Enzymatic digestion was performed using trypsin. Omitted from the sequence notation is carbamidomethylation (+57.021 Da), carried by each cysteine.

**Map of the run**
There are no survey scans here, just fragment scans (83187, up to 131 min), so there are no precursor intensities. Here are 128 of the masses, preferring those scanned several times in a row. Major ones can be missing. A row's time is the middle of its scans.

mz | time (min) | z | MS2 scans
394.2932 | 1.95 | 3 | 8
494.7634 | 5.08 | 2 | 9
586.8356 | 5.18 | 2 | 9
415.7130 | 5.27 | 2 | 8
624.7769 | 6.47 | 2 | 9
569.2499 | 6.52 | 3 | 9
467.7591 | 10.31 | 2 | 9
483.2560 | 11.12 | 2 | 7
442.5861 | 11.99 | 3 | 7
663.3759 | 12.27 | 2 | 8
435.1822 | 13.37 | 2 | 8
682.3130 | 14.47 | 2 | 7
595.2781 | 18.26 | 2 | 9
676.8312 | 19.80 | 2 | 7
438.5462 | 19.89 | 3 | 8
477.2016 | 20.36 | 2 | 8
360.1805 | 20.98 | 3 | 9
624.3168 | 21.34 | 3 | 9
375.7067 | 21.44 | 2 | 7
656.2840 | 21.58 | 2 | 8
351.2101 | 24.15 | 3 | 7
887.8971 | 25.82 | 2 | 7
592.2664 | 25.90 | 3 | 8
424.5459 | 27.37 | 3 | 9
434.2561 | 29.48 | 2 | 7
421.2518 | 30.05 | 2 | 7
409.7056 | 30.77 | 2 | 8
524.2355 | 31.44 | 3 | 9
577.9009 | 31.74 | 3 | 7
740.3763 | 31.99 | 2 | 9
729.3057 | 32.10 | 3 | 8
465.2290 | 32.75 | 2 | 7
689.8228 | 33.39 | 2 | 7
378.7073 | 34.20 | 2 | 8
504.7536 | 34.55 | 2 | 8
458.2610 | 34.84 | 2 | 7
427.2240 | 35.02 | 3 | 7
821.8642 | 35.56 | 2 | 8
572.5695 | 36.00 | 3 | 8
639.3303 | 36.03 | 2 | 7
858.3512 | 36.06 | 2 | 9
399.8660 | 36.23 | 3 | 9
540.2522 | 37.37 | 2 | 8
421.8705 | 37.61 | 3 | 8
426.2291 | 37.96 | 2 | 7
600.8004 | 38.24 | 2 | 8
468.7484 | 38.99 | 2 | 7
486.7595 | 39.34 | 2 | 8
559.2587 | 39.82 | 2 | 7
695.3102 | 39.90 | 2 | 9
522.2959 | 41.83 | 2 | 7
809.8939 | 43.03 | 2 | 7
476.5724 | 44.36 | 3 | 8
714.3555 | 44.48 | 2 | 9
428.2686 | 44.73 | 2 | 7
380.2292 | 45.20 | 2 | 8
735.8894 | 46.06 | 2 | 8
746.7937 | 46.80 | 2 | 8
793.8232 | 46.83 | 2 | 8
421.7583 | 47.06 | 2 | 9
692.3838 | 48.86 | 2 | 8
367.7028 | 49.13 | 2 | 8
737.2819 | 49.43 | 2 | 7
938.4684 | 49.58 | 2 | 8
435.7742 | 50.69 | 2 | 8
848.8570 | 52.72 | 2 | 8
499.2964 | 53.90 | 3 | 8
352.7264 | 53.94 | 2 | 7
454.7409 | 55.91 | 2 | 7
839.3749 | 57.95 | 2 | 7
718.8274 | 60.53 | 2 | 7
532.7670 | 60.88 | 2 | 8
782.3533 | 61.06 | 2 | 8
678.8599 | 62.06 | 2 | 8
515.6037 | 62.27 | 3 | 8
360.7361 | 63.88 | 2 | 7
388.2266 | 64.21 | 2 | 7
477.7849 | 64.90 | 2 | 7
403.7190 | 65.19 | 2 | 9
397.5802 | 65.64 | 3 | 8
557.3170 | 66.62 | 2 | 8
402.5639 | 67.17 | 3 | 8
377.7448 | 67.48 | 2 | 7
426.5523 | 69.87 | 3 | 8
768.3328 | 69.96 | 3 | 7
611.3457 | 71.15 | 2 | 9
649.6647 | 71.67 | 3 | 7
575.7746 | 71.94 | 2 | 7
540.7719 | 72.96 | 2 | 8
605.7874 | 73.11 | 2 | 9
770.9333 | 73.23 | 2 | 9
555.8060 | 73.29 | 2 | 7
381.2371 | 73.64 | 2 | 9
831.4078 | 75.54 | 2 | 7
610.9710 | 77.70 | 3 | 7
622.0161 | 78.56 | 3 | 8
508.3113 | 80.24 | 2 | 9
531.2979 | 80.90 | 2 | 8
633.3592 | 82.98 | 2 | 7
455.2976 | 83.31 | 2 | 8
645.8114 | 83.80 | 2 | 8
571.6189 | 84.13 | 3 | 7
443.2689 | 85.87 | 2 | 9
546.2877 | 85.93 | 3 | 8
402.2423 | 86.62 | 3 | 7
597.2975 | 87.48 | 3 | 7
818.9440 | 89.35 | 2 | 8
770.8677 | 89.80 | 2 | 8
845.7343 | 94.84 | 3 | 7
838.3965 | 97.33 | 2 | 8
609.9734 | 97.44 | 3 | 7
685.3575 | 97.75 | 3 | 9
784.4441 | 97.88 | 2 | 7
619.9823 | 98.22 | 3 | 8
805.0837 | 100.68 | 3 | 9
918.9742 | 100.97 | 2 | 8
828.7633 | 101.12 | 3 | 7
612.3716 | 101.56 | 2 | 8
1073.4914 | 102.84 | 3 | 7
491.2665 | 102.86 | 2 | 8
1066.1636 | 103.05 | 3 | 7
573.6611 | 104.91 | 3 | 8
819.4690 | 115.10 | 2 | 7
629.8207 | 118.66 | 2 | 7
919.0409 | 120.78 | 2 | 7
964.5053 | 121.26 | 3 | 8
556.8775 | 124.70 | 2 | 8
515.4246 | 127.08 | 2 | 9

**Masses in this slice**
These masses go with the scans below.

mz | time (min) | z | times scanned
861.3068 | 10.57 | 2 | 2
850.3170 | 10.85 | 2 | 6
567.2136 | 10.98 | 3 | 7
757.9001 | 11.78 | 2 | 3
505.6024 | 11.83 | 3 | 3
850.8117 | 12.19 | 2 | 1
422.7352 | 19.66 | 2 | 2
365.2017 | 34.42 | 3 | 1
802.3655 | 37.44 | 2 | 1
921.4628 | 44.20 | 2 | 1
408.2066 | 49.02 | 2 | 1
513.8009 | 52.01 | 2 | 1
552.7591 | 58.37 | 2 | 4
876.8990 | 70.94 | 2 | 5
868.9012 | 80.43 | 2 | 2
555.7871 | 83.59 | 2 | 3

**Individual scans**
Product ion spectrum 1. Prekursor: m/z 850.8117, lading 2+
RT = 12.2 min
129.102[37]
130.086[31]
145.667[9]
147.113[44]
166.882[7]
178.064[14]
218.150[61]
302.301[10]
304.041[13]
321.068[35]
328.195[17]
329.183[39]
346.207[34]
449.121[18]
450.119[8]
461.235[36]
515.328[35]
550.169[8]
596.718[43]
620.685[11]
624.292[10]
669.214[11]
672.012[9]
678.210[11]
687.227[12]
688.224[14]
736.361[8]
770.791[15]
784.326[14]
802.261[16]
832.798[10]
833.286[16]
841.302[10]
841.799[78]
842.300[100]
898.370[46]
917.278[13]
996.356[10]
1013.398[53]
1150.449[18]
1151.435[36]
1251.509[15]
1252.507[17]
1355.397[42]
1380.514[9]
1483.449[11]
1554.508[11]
Candidates, best first: {"CCQ(deam)THDNCYDQAK": 0.45, "CCQTHDN(deam)CYDQAK": 0.40}
The peaks do not settle the modification site.
Peak annotations for the first candidate: 129.102 -> y1-H2O, 130.086 -> y1-NH3, 147.113 -> y1, 218.150 -> y2, 321.068 -> b2, 328.195 -> y3-H2O, 329.183 -> y3-NH3, 346.207 -> y3, 450.119 -> b3, 461.235 -> y4, 620.685 -> b9²⁺, 624.292 -> y5, 669.214 -> b10-H2O²⁺, 678.210 -> b10²⁺, 688.224 -> b5, 770.791 -> y12²⁺, 784.326 -> y6, 841.799 -> precursor-H2O²⁺, 842.300 -> precursor-NH3²⁺, 898.370 -> y7, 917.278 -> b7, 996.356 -> y8-NH3, 1013.398 -> y8, 1150.449 -> y9, 1251.509 -> y10, 1252.507 -> y10 13C, 1355.397 -> b10, 1483.449 -> b11, 1554.508 -> b12

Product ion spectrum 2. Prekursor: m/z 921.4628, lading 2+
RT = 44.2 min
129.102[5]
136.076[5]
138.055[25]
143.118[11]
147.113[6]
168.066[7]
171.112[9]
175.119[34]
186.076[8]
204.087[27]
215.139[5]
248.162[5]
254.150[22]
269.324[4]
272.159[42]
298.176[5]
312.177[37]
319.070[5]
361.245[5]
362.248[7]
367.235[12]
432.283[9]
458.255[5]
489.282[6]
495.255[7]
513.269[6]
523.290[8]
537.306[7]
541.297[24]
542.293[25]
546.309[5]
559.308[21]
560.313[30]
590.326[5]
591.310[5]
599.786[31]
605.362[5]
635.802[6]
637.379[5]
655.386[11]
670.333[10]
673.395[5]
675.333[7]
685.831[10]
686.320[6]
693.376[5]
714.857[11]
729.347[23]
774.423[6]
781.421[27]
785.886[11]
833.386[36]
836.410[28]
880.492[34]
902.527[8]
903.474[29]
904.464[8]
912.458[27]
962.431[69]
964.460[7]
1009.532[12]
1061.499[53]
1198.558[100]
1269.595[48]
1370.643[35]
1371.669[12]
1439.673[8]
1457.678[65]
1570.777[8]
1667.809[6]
Candidates, best first: {"GITISTAHVEYQTEHR": 0.99}
Peak annotations: 136.076 -> Y immonium, 143.118 -> a2, 171.112 -> b2, 175.119 -> y1, 215.139 -> int IT, 254.150 -> b3-H2O, 272.159 -> b3, 312.177 -> y2, 367.235 -> b4-H2O, 599.786 -> y9²⁺, 670.333 -> y5, 685.831 -> y11²⁺, 729.347 -> y12²⁺, 781.421 -> b8, 785.886 -> y13²⁺, 833.386 -> y6, 836.410 -> y14²⁺, 880.492 -> b9, 912.458 -> precursor-H2O²⁺, 962.431 -> y7, 1009.532 -> b10, 1061.499 -> y8, 1198.558 -> y9, 1269.595 -> y10, 1370.643 -> y11, 1439.673 -> y12-H2O, 1457.678 -> y12, 1570.777 -> y13, 1667.809 -> b15

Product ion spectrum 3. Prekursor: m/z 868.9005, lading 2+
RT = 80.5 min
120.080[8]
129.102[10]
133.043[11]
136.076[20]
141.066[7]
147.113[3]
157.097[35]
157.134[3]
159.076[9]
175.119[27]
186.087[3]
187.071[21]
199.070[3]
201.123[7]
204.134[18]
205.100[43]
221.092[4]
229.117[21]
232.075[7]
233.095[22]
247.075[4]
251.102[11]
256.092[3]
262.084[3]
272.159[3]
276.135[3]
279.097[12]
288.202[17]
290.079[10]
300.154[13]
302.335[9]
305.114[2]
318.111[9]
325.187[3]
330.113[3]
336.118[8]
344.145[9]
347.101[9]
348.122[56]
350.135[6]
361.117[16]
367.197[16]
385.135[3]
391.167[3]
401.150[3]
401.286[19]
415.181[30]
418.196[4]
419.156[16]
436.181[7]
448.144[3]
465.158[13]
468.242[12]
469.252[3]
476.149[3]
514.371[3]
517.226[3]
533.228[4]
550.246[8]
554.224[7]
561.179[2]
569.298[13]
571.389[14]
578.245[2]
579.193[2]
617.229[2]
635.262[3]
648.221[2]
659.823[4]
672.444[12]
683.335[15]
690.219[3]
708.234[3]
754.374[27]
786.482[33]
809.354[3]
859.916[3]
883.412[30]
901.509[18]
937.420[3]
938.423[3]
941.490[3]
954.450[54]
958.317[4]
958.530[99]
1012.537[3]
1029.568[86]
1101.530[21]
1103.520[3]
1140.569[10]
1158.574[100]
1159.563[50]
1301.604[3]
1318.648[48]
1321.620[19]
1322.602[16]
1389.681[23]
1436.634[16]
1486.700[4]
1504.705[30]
Candidates, best first: {"TMDACEAGDNTGLLLR": 0.99}
Peak annotations: 133.043 -> C(cam) immonium, 141.066 -> int TG-H2O, 159.076 -> int TG, 175.119 -> y1, 187.071 -> int DA, 205.100 -> a2, 232.075 -> int AC, 233.095 -> b2, 247.075 -> int MD, 262.084 -> int CE-CO, 272.159 -> int TGL, 288.202 -> y2, 290.079 -> int CE, 318.111 -> int MDA, 330.113 -> b3-H2O, 347.101 -> int DAC, 348.122 -> b3, 361.117 -> int ACE, 391.167 -> a4, 401.150 -> b4-H2O, 401.286 -> y3, 419.156 -> b4, 514.371 -> y4, 561.179 -> b5-H2O, 571.389 -> y5, 579.193 -> b5, 659.823 -> y12²⁺, 672.444 -> y6, 690.219 -> b6-H2O, 708.234 -> b6, 786.482 -> y7, 901.509 -> y8, 958.530 -> y9, 1012.537 -> y10-NH3, 1029.568 -> y10, 1301.604 -> y12-NH3, 1318.648 -> y12, 1389.681 -> y13, 1486.700 -> y14-H2O, 1504.705 -> y14

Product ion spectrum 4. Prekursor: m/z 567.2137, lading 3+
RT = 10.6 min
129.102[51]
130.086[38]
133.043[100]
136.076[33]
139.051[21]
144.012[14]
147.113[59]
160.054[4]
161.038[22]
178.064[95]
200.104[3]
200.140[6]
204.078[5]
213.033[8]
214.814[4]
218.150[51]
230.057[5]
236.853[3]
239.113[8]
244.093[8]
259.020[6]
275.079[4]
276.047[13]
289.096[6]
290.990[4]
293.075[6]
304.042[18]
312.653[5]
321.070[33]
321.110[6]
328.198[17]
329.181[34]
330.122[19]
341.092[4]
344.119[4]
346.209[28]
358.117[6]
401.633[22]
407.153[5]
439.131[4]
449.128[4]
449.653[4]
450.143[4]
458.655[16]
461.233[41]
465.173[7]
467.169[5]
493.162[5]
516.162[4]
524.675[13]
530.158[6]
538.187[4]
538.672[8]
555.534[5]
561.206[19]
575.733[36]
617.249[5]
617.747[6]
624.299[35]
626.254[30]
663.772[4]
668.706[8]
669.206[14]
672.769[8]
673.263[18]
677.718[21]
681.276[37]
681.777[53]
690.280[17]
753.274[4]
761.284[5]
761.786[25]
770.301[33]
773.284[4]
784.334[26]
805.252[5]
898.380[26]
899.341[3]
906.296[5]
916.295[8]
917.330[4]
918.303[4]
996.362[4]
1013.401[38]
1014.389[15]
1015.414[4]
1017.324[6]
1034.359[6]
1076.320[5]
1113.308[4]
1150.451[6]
Candidates, best first: {"CCQTHDNCYDQAK": 0.99}
Peak annotations: 129.102 -> y1-H2O, 130.086 -> y1-NH3, 133.043 -> a1, 136.076 -> Y immonium, 147.113 -> y1, 200.104 -> int QA, 200.140 -> y2-H2O, 218.150 -> y2, 239.113 -> int TH, 244.093 -> int DQ, 275.079 -> int NC, 289.096 -> int CQ, 293.075 -> a2, 312.653 -> y5²⁺, 321.070 -> b2, 328.198 -> y3-H2O, 329.181 -> y3-NH3, 344.119 -> b5²⁺, 346.209 -> y3, 401.633 -> b6²⁺, 407.153 -> int YDQ, 439.131 -> int CYD, 449.128 -> b3, 449.653 -> b7-H2O²⁺, 450.143 -> b7-NH3²⁺, 458.655 -> b7²⁺, 461.233 -> y4, 530.158 -> b8-NH3²⁺, 538.672 -> b8²⁺, 561.206 -> precursor-H2O³⁺, 575.733 -> y9²⁺, 617.249 -> y10-H2O²⁺, 617.747 -> y10-NH3²⁺, 624.299 -> y5, 626.254 -> y10²⁺, 668.706 -> b10-H2O²⁺, 669.206 -> b10-NH3²⁺, 677.718 -> b10²⁺, 681.276 -> y11-H2O²⁺, 681.777 -> y11-NH3²⁺, 690.280 -> y11²⁺, 761.284 -> y12-H2O²⁺, 761.786 -> y12-NH3²⁺, 770.301 -> y12²⁺, 784.334 -> y6, 898.380 -> y7, 916.295 -> b7, 996.362 -> y8-NH3, 1013.401 -> y8, 1076.320 -> b8, 1150.451 -> y9

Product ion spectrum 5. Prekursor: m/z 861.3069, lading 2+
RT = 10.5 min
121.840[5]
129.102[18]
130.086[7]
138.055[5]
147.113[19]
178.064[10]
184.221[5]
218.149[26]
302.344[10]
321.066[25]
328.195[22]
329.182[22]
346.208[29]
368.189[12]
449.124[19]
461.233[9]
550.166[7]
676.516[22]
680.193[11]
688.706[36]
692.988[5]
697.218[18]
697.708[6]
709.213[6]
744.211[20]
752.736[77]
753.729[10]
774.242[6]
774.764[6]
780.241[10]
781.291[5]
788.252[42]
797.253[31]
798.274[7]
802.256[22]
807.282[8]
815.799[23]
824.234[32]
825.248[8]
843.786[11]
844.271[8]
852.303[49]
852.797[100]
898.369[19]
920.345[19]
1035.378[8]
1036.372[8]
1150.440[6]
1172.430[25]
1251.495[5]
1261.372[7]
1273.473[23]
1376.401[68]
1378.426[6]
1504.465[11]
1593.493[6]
Compared with scan 4, the neutral mass is about 21.98 Da heavier. Recurring here: that scan's b2, b3, y1, y2, y3, y4 and y7. Shifted by that mass, divided by the ion's charge: that scan's b10²⁺ to 688.706, y8 to 1035.378, y9 to 1172.430, y12²⁺ to 781.291.
Candidates, best first: {"CCQTHDNCYDQAK with a sodium ion in place of a proton (+21.982 Da) (unlocalised)": 0.90}
Peak annotations: 129.102 -> y1-H2O, 130.086 -> y1-NH3, 147.113 -> y1, 218.149 -> y2, 321.066 -> b2, 328.195 -> y3-H2O, 329.182 -> y3-NH3, 346.208 -> y3, 449.124 -> b3, 461.233 -> y4, 550.166 -> b4, 680.193 -> b10-NH3²⁺, 688.706 -> b10²⁺, 744.211 -> b11-NH3²⁺, 752.736 -> b11²⁺, 781.291 -> y12²⁺, 788.252 -> b12²⁺, 824.234 -> b6, 852.303 -> precursor-H2O²⁺, 852.797 -> precursor-NH3²⁺, 898.369 -> y7, 1035.378 -> y8, 1172.430 -> y9, 1261.372 -> b9, 1273.473 -> y10, 1376.401 -> b10, 1504.465 -> b11

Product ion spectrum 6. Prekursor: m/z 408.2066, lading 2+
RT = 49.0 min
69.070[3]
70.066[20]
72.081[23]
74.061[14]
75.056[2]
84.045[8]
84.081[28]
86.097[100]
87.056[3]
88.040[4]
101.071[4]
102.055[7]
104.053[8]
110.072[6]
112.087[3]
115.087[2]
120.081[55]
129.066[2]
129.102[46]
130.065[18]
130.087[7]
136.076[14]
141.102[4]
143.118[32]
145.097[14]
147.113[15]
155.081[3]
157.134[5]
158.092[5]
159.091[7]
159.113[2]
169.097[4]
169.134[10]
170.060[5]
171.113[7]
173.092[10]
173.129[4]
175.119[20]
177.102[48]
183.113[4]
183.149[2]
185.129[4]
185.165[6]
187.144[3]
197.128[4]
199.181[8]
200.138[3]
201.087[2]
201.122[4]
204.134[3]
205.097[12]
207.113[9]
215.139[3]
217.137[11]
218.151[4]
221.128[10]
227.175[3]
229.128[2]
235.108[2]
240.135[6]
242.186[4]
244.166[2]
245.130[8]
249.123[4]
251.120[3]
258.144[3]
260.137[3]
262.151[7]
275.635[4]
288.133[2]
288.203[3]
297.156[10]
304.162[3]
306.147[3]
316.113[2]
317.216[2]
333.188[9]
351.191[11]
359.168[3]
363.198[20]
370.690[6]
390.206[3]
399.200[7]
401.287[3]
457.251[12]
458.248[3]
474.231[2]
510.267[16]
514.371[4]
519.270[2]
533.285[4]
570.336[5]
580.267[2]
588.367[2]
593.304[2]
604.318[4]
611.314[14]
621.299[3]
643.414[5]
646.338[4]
Candidates, best first: unknown

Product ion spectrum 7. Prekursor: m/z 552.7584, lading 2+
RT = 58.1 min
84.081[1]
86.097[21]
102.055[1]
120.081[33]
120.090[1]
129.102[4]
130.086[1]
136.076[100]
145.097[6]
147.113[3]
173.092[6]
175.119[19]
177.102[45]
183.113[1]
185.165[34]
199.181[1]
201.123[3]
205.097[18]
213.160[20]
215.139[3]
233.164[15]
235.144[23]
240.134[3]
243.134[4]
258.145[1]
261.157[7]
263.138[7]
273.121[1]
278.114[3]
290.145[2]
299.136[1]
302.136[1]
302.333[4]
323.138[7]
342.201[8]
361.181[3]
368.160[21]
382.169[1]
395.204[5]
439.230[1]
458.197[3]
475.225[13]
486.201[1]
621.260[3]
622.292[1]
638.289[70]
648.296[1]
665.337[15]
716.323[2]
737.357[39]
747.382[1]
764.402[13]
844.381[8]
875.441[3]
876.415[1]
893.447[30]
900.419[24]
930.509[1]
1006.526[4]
Candidates, best first: {"GFYVYNADR": 0.99}
Peak annotations: 120.081 -> F immonium, 136.076 -> Y immonium, 175.119 -> y1, 177.102 -> a2, 205.097 -> b2, 235.144 -> int YV-CO, 263.138 -> int YV, 273.121 -> y2-NH3, 278.114 -> int YN, 290.145 -> y2, 361.181 -> y3, 368.160 -> b3, 458.197 -> y4-NH3, 475.225 -> y4, 621.260 -> y5-NH3, 638.289 -> y5, 737.357 -> y6, 900.419 -> y7

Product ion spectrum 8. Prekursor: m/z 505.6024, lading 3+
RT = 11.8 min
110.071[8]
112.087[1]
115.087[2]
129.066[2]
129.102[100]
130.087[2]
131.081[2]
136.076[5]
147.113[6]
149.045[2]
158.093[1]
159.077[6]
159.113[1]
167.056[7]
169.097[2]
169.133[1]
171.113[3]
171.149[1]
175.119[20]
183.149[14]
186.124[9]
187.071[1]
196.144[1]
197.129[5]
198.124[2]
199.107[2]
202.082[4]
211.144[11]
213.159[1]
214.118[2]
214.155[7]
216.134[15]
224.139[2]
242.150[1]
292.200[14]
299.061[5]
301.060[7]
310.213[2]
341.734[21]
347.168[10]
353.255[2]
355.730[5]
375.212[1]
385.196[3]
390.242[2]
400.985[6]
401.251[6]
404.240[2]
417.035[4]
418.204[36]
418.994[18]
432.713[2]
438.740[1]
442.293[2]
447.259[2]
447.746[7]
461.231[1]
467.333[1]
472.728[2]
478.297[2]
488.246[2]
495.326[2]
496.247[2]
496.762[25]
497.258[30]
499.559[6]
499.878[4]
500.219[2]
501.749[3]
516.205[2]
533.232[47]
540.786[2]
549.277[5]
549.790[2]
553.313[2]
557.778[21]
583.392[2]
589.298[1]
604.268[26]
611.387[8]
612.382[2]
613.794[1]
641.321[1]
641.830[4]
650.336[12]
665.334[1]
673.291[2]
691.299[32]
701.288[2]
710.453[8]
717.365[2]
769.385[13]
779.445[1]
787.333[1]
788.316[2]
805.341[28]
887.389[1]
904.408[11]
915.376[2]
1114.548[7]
Candidates, best first: {"SKGKPIVNSADAGDR": 0.99}
Peak annotations: 112.087 -> R-NH3 immonium, 129.066 -> int AG, 131.081 -> int SA-CO, 158.093 -> y1-NH3, 159.077 -> int SA, 175.119 -> y1, 183.149 -> int PI-CO, 186.124 -> int KG, 187.071 -> int AD, 198.124 -> b2-H2O, 199.107 -> b2-NH3, 202.082 -> int NS, 211.144 -> int PI, 213.159 -> int IV, 214.118 -> int VN, 216.134 -> b2, 310.213 -> int PIV, 347.168 -> y3, 355.730 -> b7²⁺, 401.251 -> b4, 404.240 -> b8-NH3²⁺, 418.204 -> y4, 447.259 -> b9-H2O²⁺, 516.205 -> y5-NH3, 533.232 -> y5, 540.786 -> b11-NH3²⁺, 557.778 -> y11²⁺, 583.392 -> a6, 604.268 -> y6, 611.387 -> b6, 650.336 -> y13²⁺, 673.291 -> y7-H2O, 691.299 -> y7, 710.453 -> b7, 787.333 -> y8-H2O, 788.316 -> y8-NH3, 805.341 -> y8, 887.389 -> y9-NH3, 904.408 -> y9, 1114.548 -> y11

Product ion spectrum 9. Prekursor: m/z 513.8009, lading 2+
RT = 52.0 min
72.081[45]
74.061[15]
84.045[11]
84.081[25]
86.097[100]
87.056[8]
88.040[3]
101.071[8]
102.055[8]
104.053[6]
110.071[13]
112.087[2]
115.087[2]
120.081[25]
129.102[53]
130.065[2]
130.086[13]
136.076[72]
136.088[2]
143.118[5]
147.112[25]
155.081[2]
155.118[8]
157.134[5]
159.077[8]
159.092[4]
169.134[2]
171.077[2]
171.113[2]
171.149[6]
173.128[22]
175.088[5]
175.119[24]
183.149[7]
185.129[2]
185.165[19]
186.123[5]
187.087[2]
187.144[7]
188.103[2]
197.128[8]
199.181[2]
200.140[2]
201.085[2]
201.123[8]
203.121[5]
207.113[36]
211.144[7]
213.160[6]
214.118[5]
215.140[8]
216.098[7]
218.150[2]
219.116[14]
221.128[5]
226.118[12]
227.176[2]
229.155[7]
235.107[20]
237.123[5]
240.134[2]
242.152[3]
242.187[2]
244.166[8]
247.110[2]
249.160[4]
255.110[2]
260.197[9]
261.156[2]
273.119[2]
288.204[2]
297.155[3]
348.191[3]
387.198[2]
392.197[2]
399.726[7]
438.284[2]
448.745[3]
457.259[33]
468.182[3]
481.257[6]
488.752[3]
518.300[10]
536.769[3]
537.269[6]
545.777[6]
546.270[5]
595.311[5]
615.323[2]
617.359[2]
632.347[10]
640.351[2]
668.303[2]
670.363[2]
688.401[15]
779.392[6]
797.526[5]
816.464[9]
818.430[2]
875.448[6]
Candidates, best first: {"LPQAVETIR": 0.98}
Peak annotations: 72.081 -> V immonium, 74.061 -> T immonium, 84.045 -> E-H2O immonium, 86.097 -> L/I immonium, 101.071 -> Q immonium, 102.055 -> E immonium, 112.087 -> R-NH3 immonium, 175.119 -> y1, 183.149 -> a2, 211.144 -> b2, 288.204 -> y2, 297.155 -> int PQA, 399.726 -> y7-H2O²⁺, 448.745 -> y8-NH3²⁺, 457.259 -> y8²⁺, 518.300 -> y4, 617.359 -> y5, 688.401 -> y6, 816.464 -> y7
Looks chimeric with: AYLVNTGWNGTGKR (3+), giving 235.107 -> b2, 348.191 -> b3, 632.347 -> y6, 818.430 -> y7, 875.448 -> y8

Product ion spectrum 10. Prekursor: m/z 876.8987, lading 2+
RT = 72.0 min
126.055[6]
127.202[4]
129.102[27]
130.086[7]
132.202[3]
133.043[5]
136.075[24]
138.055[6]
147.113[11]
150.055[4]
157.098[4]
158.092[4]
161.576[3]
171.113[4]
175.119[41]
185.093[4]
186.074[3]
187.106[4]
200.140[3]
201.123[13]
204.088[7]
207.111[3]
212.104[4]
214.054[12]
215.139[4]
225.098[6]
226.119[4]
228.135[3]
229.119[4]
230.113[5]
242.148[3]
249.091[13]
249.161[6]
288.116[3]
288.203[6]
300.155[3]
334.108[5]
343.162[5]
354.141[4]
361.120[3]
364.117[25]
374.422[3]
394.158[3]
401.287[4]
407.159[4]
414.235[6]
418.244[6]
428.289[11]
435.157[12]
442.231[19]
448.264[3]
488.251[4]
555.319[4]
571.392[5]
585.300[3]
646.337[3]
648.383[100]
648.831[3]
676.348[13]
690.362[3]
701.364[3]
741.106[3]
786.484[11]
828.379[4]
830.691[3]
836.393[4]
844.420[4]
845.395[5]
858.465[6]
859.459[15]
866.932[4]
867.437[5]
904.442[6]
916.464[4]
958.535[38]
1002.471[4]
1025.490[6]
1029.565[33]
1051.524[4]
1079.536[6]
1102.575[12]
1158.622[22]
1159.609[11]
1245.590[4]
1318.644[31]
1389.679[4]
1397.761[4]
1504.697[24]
Against scan 3, this peptide measures about 16.00 Da heavier. Recurring here: scan 3's y3, y5, y7, y9, y10, y12, y13 and y14. Moved by the same mass: that scan's b2 to 249.091, b3 to 364.117, b4 to 435.157.
Candidates, best first: {"TM(ox)DACEAGDNTGLLLR": 0.99}
Peak annotations: 133.043 -> C(cam) immonium, 158.092 -> y1-NH3, 175.119 -> y1, 185.093 -> b2-CH4SO, 249.091 -> b2, 288.203 -> y2, 334.108 -> int M(ox)DA, 361.120 -> int ACE, 364.117 -> b3, 401.287 -> y3, 407.159 -> a4, 435.157 -> b4, 571.392 -> y5, 786.484 -> y7, 958.535 -> y9, 1029.565 -> y10, 1158.622 -> y11, 1318.644 -> y12, 1389.679 -> y13, 1504.697 -> y14

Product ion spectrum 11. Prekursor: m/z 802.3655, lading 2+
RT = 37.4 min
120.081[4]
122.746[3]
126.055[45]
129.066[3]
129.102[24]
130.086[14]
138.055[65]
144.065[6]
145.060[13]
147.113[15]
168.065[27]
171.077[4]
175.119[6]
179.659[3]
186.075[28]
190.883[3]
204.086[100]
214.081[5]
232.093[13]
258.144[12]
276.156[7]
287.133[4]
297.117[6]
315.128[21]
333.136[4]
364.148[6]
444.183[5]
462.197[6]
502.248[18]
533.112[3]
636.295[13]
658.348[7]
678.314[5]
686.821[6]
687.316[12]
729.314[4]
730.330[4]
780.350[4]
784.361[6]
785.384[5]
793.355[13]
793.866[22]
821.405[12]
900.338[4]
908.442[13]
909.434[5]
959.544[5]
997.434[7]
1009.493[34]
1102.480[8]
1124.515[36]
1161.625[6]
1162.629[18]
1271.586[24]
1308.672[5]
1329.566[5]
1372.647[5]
Candidates, best first: {"SGSTFDTSYRPEEK": 0.99}
Peak annotations: 120.081 -> F immonium, 129.102 -> y1-H2O, 130.086 -> y1-NH3, 145.060 -> b2, 147.113 -> y1, 214.081 -> b3-H2O, 232.093 -> b3, 258.144 -> y2-H2O, 276.156 -> y2, 315.128 -> b4-H2O, 333.136 -> b4, 364.148 -> int TFD, 462.197 -> b5-H2O, 502.248 -> y4, 636.295 -> y10²⁺, 658.348 -> y5, 678.314 -> y11-NH3²⁺, 686.821 -> y11²⁺, 729.314 -> b13²⁺, 730.330 -> y12²⁺, 793.355 -> precursor-H2O²⁺, 821.405 -> y6, 908.442 -> y7, 1009.493 -> y8, 1102.480 -> b10, 1124.515 -> y9, 1271.586 -> y10, 1372.647 -> y11

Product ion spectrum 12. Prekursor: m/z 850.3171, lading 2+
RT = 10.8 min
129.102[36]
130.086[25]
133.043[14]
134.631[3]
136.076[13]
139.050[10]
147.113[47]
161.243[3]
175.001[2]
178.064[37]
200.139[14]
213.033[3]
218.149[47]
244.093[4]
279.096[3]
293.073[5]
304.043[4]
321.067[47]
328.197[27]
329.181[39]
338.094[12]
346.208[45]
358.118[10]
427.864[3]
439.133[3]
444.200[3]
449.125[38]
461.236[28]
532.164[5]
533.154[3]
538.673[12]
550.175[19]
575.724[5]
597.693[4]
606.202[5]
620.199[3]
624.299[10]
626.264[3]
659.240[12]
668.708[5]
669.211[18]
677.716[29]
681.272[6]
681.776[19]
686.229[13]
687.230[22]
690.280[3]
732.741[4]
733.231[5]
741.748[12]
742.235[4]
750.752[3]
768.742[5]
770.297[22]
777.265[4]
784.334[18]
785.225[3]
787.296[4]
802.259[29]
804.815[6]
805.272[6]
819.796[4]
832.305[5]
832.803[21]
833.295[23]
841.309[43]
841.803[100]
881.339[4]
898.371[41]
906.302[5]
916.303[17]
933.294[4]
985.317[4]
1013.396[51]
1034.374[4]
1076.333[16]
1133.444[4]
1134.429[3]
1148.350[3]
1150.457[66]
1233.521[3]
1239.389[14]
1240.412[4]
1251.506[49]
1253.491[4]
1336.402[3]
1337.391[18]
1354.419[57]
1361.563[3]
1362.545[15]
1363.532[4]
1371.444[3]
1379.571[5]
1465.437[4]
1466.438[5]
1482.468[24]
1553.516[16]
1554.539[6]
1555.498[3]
Same neutral mass as scan 4, in a different charge state and at about the same time. The peaks in common include that scan's y6, y7, y8, y9, y9²⁺, y10²⁺, y11²⁺ and y12²⁺.
Candidates, best first: {"CCQTHDNCYDQAK": 0.99}
Peak annotations: 129.102 -> y1-H2O, 130.086 -> y1-NH3, 133.043 -> a1, 136.076 -> Y immonium, 147.113 -> y1, 200.139 -> y2-H2O, 218.149 -> y2, 244.093 -> int DQ, 279.096 -> int YD, 293.073 -> a2, 321.067 -> b2, 328.197 -> y3-H2O, 329.181 -> y3-NH3, 346.208 -> y3, 449.125 -> b3, 461.236 -> y4, 532.164 -> b4-H2O, 533.154 -> b4-NH3, 538.673 -> b8²⁺, 550.175 -> b4, 575.724 -> y9²⁺, 620.199 -> b9²⁺, 624.299 -> y5, 626.264 -> y10²⁺, 659.240 -> a5, 668.708 -> b10-H2O²⁺, 669.211 -> b5-H2O, 677.716 -> b10²⁺, 681.272 -> y11-H2O²⁺, 681.776 -> y11-NH3²⁺, 687.230 -> b5, 690.280 -> y11²⁺, 732.741 -> b11-H2O²⁺, 733.231 -> b11-NH3²⁺, 741.748 -> b11²⁺, 768.742 -> b12-NH3²⁺, 770.297 -> y12²⁺, 777.265 -> b12²⁺, 784.334 -> y6, 785.225 -> b6-NH3, 802.259 -> b6, 841.309 -> precursor-H2O²⁺, 841.803 -> precursor-NH3²⁺, 881.339 -> y7-NH3, 898.371 -> y7, 916.303 -> b7, 1013.396 -> y8, 1076.333 -> b8, 1133.444 -> y9-NH3, 1150.457 -> y9, 1239.389 -> b9, 1251.506 -> y10, 1336.402 -> b10-H2O, 1337.391 -> b10-NH3, 1354.419 -> b10, 1361.563 -> y11-H2O, 1362.545 -> y11-NH3, 1379.571 -> y11, 1465.437 -> b11-NH3, 1466.438 -> b11-NH3 13C, 1482.468 -> b11, 1553.516 -> b12

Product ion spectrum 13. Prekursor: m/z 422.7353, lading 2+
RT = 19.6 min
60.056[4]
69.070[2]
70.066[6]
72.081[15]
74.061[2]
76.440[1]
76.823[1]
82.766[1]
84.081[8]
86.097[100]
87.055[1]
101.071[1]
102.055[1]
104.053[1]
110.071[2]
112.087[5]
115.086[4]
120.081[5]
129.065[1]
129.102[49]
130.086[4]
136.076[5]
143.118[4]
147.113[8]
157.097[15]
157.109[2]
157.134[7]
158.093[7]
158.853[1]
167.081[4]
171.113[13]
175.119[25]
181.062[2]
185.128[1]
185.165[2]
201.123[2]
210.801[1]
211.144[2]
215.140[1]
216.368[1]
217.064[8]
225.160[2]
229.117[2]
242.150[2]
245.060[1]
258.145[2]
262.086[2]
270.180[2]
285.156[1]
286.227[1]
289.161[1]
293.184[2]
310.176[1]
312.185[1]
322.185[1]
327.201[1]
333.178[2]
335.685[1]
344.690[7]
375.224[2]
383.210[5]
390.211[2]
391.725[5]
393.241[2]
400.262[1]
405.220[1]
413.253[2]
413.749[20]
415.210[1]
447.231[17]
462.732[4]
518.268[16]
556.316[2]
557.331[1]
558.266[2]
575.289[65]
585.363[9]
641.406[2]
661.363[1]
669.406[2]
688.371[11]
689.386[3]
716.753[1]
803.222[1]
Candidates, best first: {"GVLGAGTNR": 0.65, "GVIGAGTNR": 0.35}
Leucine and isoleucine cannot be told apart here.
Peak annotations for the first candidate: 72.081 -> V immonium, 74.061 -> T immonium, 86.097 -> L/I immonium, 87.055 -> N immonium, 101.071 -> int GA-CO, 112.087 -> R-NH3 immonium, 129.065 -> int GA, 129.102 -> a2, 143.118 -> int LG-CO, 157.097 -> b2, 157.109 -> y1-H2O, 158.093 -> y1-NH3, 171.113 -> int LG, 175.119 -> y1, 242.150 -> int LGA, 270.180 -> b3, 289.161 -> y2, 327.201 -> b4, 335.685 -> y7-H2O²⁺, 344.690 -> y7²⁺, 390.211 -> y3, 447.231 -> y4, 518.268 -> y5, 556.316 -> b7, 558.266 -> y6-NH3, 575.289 -> y6, 688.371 -> y7

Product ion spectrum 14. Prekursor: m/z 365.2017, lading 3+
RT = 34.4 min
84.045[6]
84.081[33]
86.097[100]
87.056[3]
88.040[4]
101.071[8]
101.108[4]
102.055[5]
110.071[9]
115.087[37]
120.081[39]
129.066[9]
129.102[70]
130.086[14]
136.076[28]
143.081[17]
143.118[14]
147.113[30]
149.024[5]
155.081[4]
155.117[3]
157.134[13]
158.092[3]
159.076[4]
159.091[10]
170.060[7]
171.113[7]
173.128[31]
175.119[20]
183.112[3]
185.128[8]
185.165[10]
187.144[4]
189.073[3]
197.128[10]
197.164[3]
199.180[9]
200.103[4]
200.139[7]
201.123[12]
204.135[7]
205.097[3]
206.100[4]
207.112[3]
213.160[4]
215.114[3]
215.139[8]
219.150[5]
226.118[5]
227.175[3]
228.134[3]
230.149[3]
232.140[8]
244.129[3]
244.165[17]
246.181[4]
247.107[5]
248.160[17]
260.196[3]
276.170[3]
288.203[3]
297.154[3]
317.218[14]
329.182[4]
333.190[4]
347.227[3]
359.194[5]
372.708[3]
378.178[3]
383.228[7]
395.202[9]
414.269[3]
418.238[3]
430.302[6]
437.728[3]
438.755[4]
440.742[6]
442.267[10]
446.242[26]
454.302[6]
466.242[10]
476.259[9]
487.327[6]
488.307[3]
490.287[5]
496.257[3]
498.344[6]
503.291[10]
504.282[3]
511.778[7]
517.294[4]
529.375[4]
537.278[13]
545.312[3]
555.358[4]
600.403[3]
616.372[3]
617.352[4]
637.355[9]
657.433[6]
Candidates, best first: {"AAADKFLETK": 0.99}
Peak annotations: 84.045 -> E-H2O immonium, 84.081 -> K-NH3 immonium, 86.097 -> L/I immonium, 88.040 -> D immonium, 101.108 -> K immonium, 102.055 -> E immonium, 115.087 -> a2, 120.081 -> F immonium, 129.102 -> y1-H2O, 130.086 -> y1-NH3, 143.081 -> b2, 147.113 -> y1, 230.149 -> y2-H2O, 248.160 -> y2, 359.194 -> y3-H2O, 383.228 -> y6²⁺, 440.742 -> y7²⁺, 476.259 -> y8²⁺, 490.287 -> y4, 504.282 -> int DKFL, 511.778 -> y9²⁺, 637.355 -> y5

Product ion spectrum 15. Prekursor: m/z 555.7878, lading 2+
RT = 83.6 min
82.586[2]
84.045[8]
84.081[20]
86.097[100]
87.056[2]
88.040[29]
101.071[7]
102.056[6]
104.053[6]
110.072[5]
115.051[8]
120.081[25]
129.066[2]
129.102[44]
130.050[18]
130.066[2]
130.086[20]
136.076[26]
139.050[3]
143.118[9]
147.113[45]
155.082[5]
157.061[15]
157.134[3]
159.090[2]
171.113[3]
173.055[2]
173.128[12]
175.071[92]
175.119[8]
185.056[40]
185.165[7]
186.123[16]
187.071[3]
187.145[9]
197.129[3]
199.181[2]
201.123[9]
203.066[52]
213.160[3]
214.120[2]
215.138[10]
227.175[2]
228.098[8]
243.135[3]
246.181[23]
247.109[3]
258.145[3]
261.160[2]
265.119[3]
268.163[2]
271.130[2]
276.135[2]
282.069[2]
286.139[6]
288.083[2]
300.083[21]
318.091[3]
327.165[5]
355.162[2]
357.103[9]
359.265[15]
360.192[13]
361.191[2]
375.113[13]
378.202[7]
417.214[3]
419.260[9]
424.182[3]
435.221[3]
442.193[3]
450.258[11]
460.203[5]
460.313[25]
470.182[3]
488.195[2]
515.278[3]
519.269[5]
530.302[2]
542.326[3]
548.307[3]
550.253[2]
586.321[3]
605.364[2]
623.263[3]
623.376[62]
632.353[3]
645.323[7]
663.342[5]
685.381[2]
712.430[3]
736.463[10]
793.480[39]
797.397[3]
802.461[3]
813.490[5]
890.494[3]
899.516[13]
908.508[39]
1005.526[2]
Candidates, best first: unidentified

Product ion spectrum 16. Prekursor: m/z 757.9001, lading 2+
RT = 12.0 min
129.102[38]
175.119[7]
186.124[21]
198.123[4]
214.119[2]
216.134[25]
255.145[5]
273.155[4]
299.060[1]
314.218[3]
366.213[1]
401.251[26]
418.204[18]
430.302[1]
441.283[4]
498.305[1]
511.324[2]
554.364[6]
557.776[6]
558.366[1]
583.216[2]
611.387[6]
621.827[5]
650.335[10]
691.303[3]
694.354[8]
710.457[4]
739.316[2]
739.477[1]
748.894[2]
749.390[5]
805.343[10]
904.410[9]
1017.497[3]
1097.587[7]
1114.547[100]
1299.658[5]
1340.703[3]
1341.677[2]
Same neutral mass as scan 8, at another charge and at about the same time. Recurring here: that scan's y1, y4, y7, y8, y9, y11, y11²⁺ and y13²⁺.
Candidates, best first: {"SKGKPIVNSADAGDR": 0.99}
Peak annotations: 175.119 -> y1, 186.124 -> int KG, 198.123 -> b2-H2O, 214.119 -> int VN, 216.134 -> b2, 255.145 -> b3-H2O, 273.155 -> b3, 314.218 -> int KGK, 401.251 -> b4, 418.204 -> y4, 498.305 -> b5, 557.776 -> y11²⁺, 611.387 -> b6, 621.827 -> y12²⁺, 650.335 -> y13²⁺, 691.303 -> y7, 710.457 -> b7, 748.894 -> precursor-H2O²⁺, 749.390 -> precursor-NH3²⁺, 805.343 -> y8, 904.410 -> y9, 1017.497 -> y10, 1097.587 -> b11, 1114.547 -> y11, 1299.658 -> y13

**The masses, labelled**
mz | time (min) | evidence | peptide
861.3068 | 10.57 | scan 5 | CCQTHDNCYDQAK and a sodium ion in place of a proton (+21.982 Da), position not fixed by the fragments
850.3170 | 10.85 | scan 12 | CCQTHDNCYDQAK
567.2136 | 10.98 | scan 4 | CCQTHDNCYDQAK
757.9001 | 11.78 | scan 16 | SKGKPIVNSADAGDR
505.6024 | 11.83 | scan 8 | SKGKPIVNSADAGDR
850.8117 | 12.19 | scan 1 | CCQ(deam)THDNCYDQAK (site uncertain)
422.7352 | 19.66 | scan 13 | GVLGAGTNR (I or L uncertain)
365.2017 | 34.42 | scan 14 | AAADKFLETK
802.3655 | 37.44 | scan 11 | SGSTFDTSYRPEEK
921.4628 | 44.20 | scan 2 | GITISTAHVEYQTEHR
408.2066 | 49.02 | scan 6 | unknown
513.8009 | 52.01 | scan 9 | LPQAVETIR
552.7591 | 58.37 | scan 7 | GFYVYNADR
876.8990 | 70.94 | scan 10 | TM(ox)DACEAGDNTGLLLR
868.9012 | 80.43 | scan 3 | TMDACEAGDNTGLLLR
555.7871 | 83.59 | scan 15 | unknown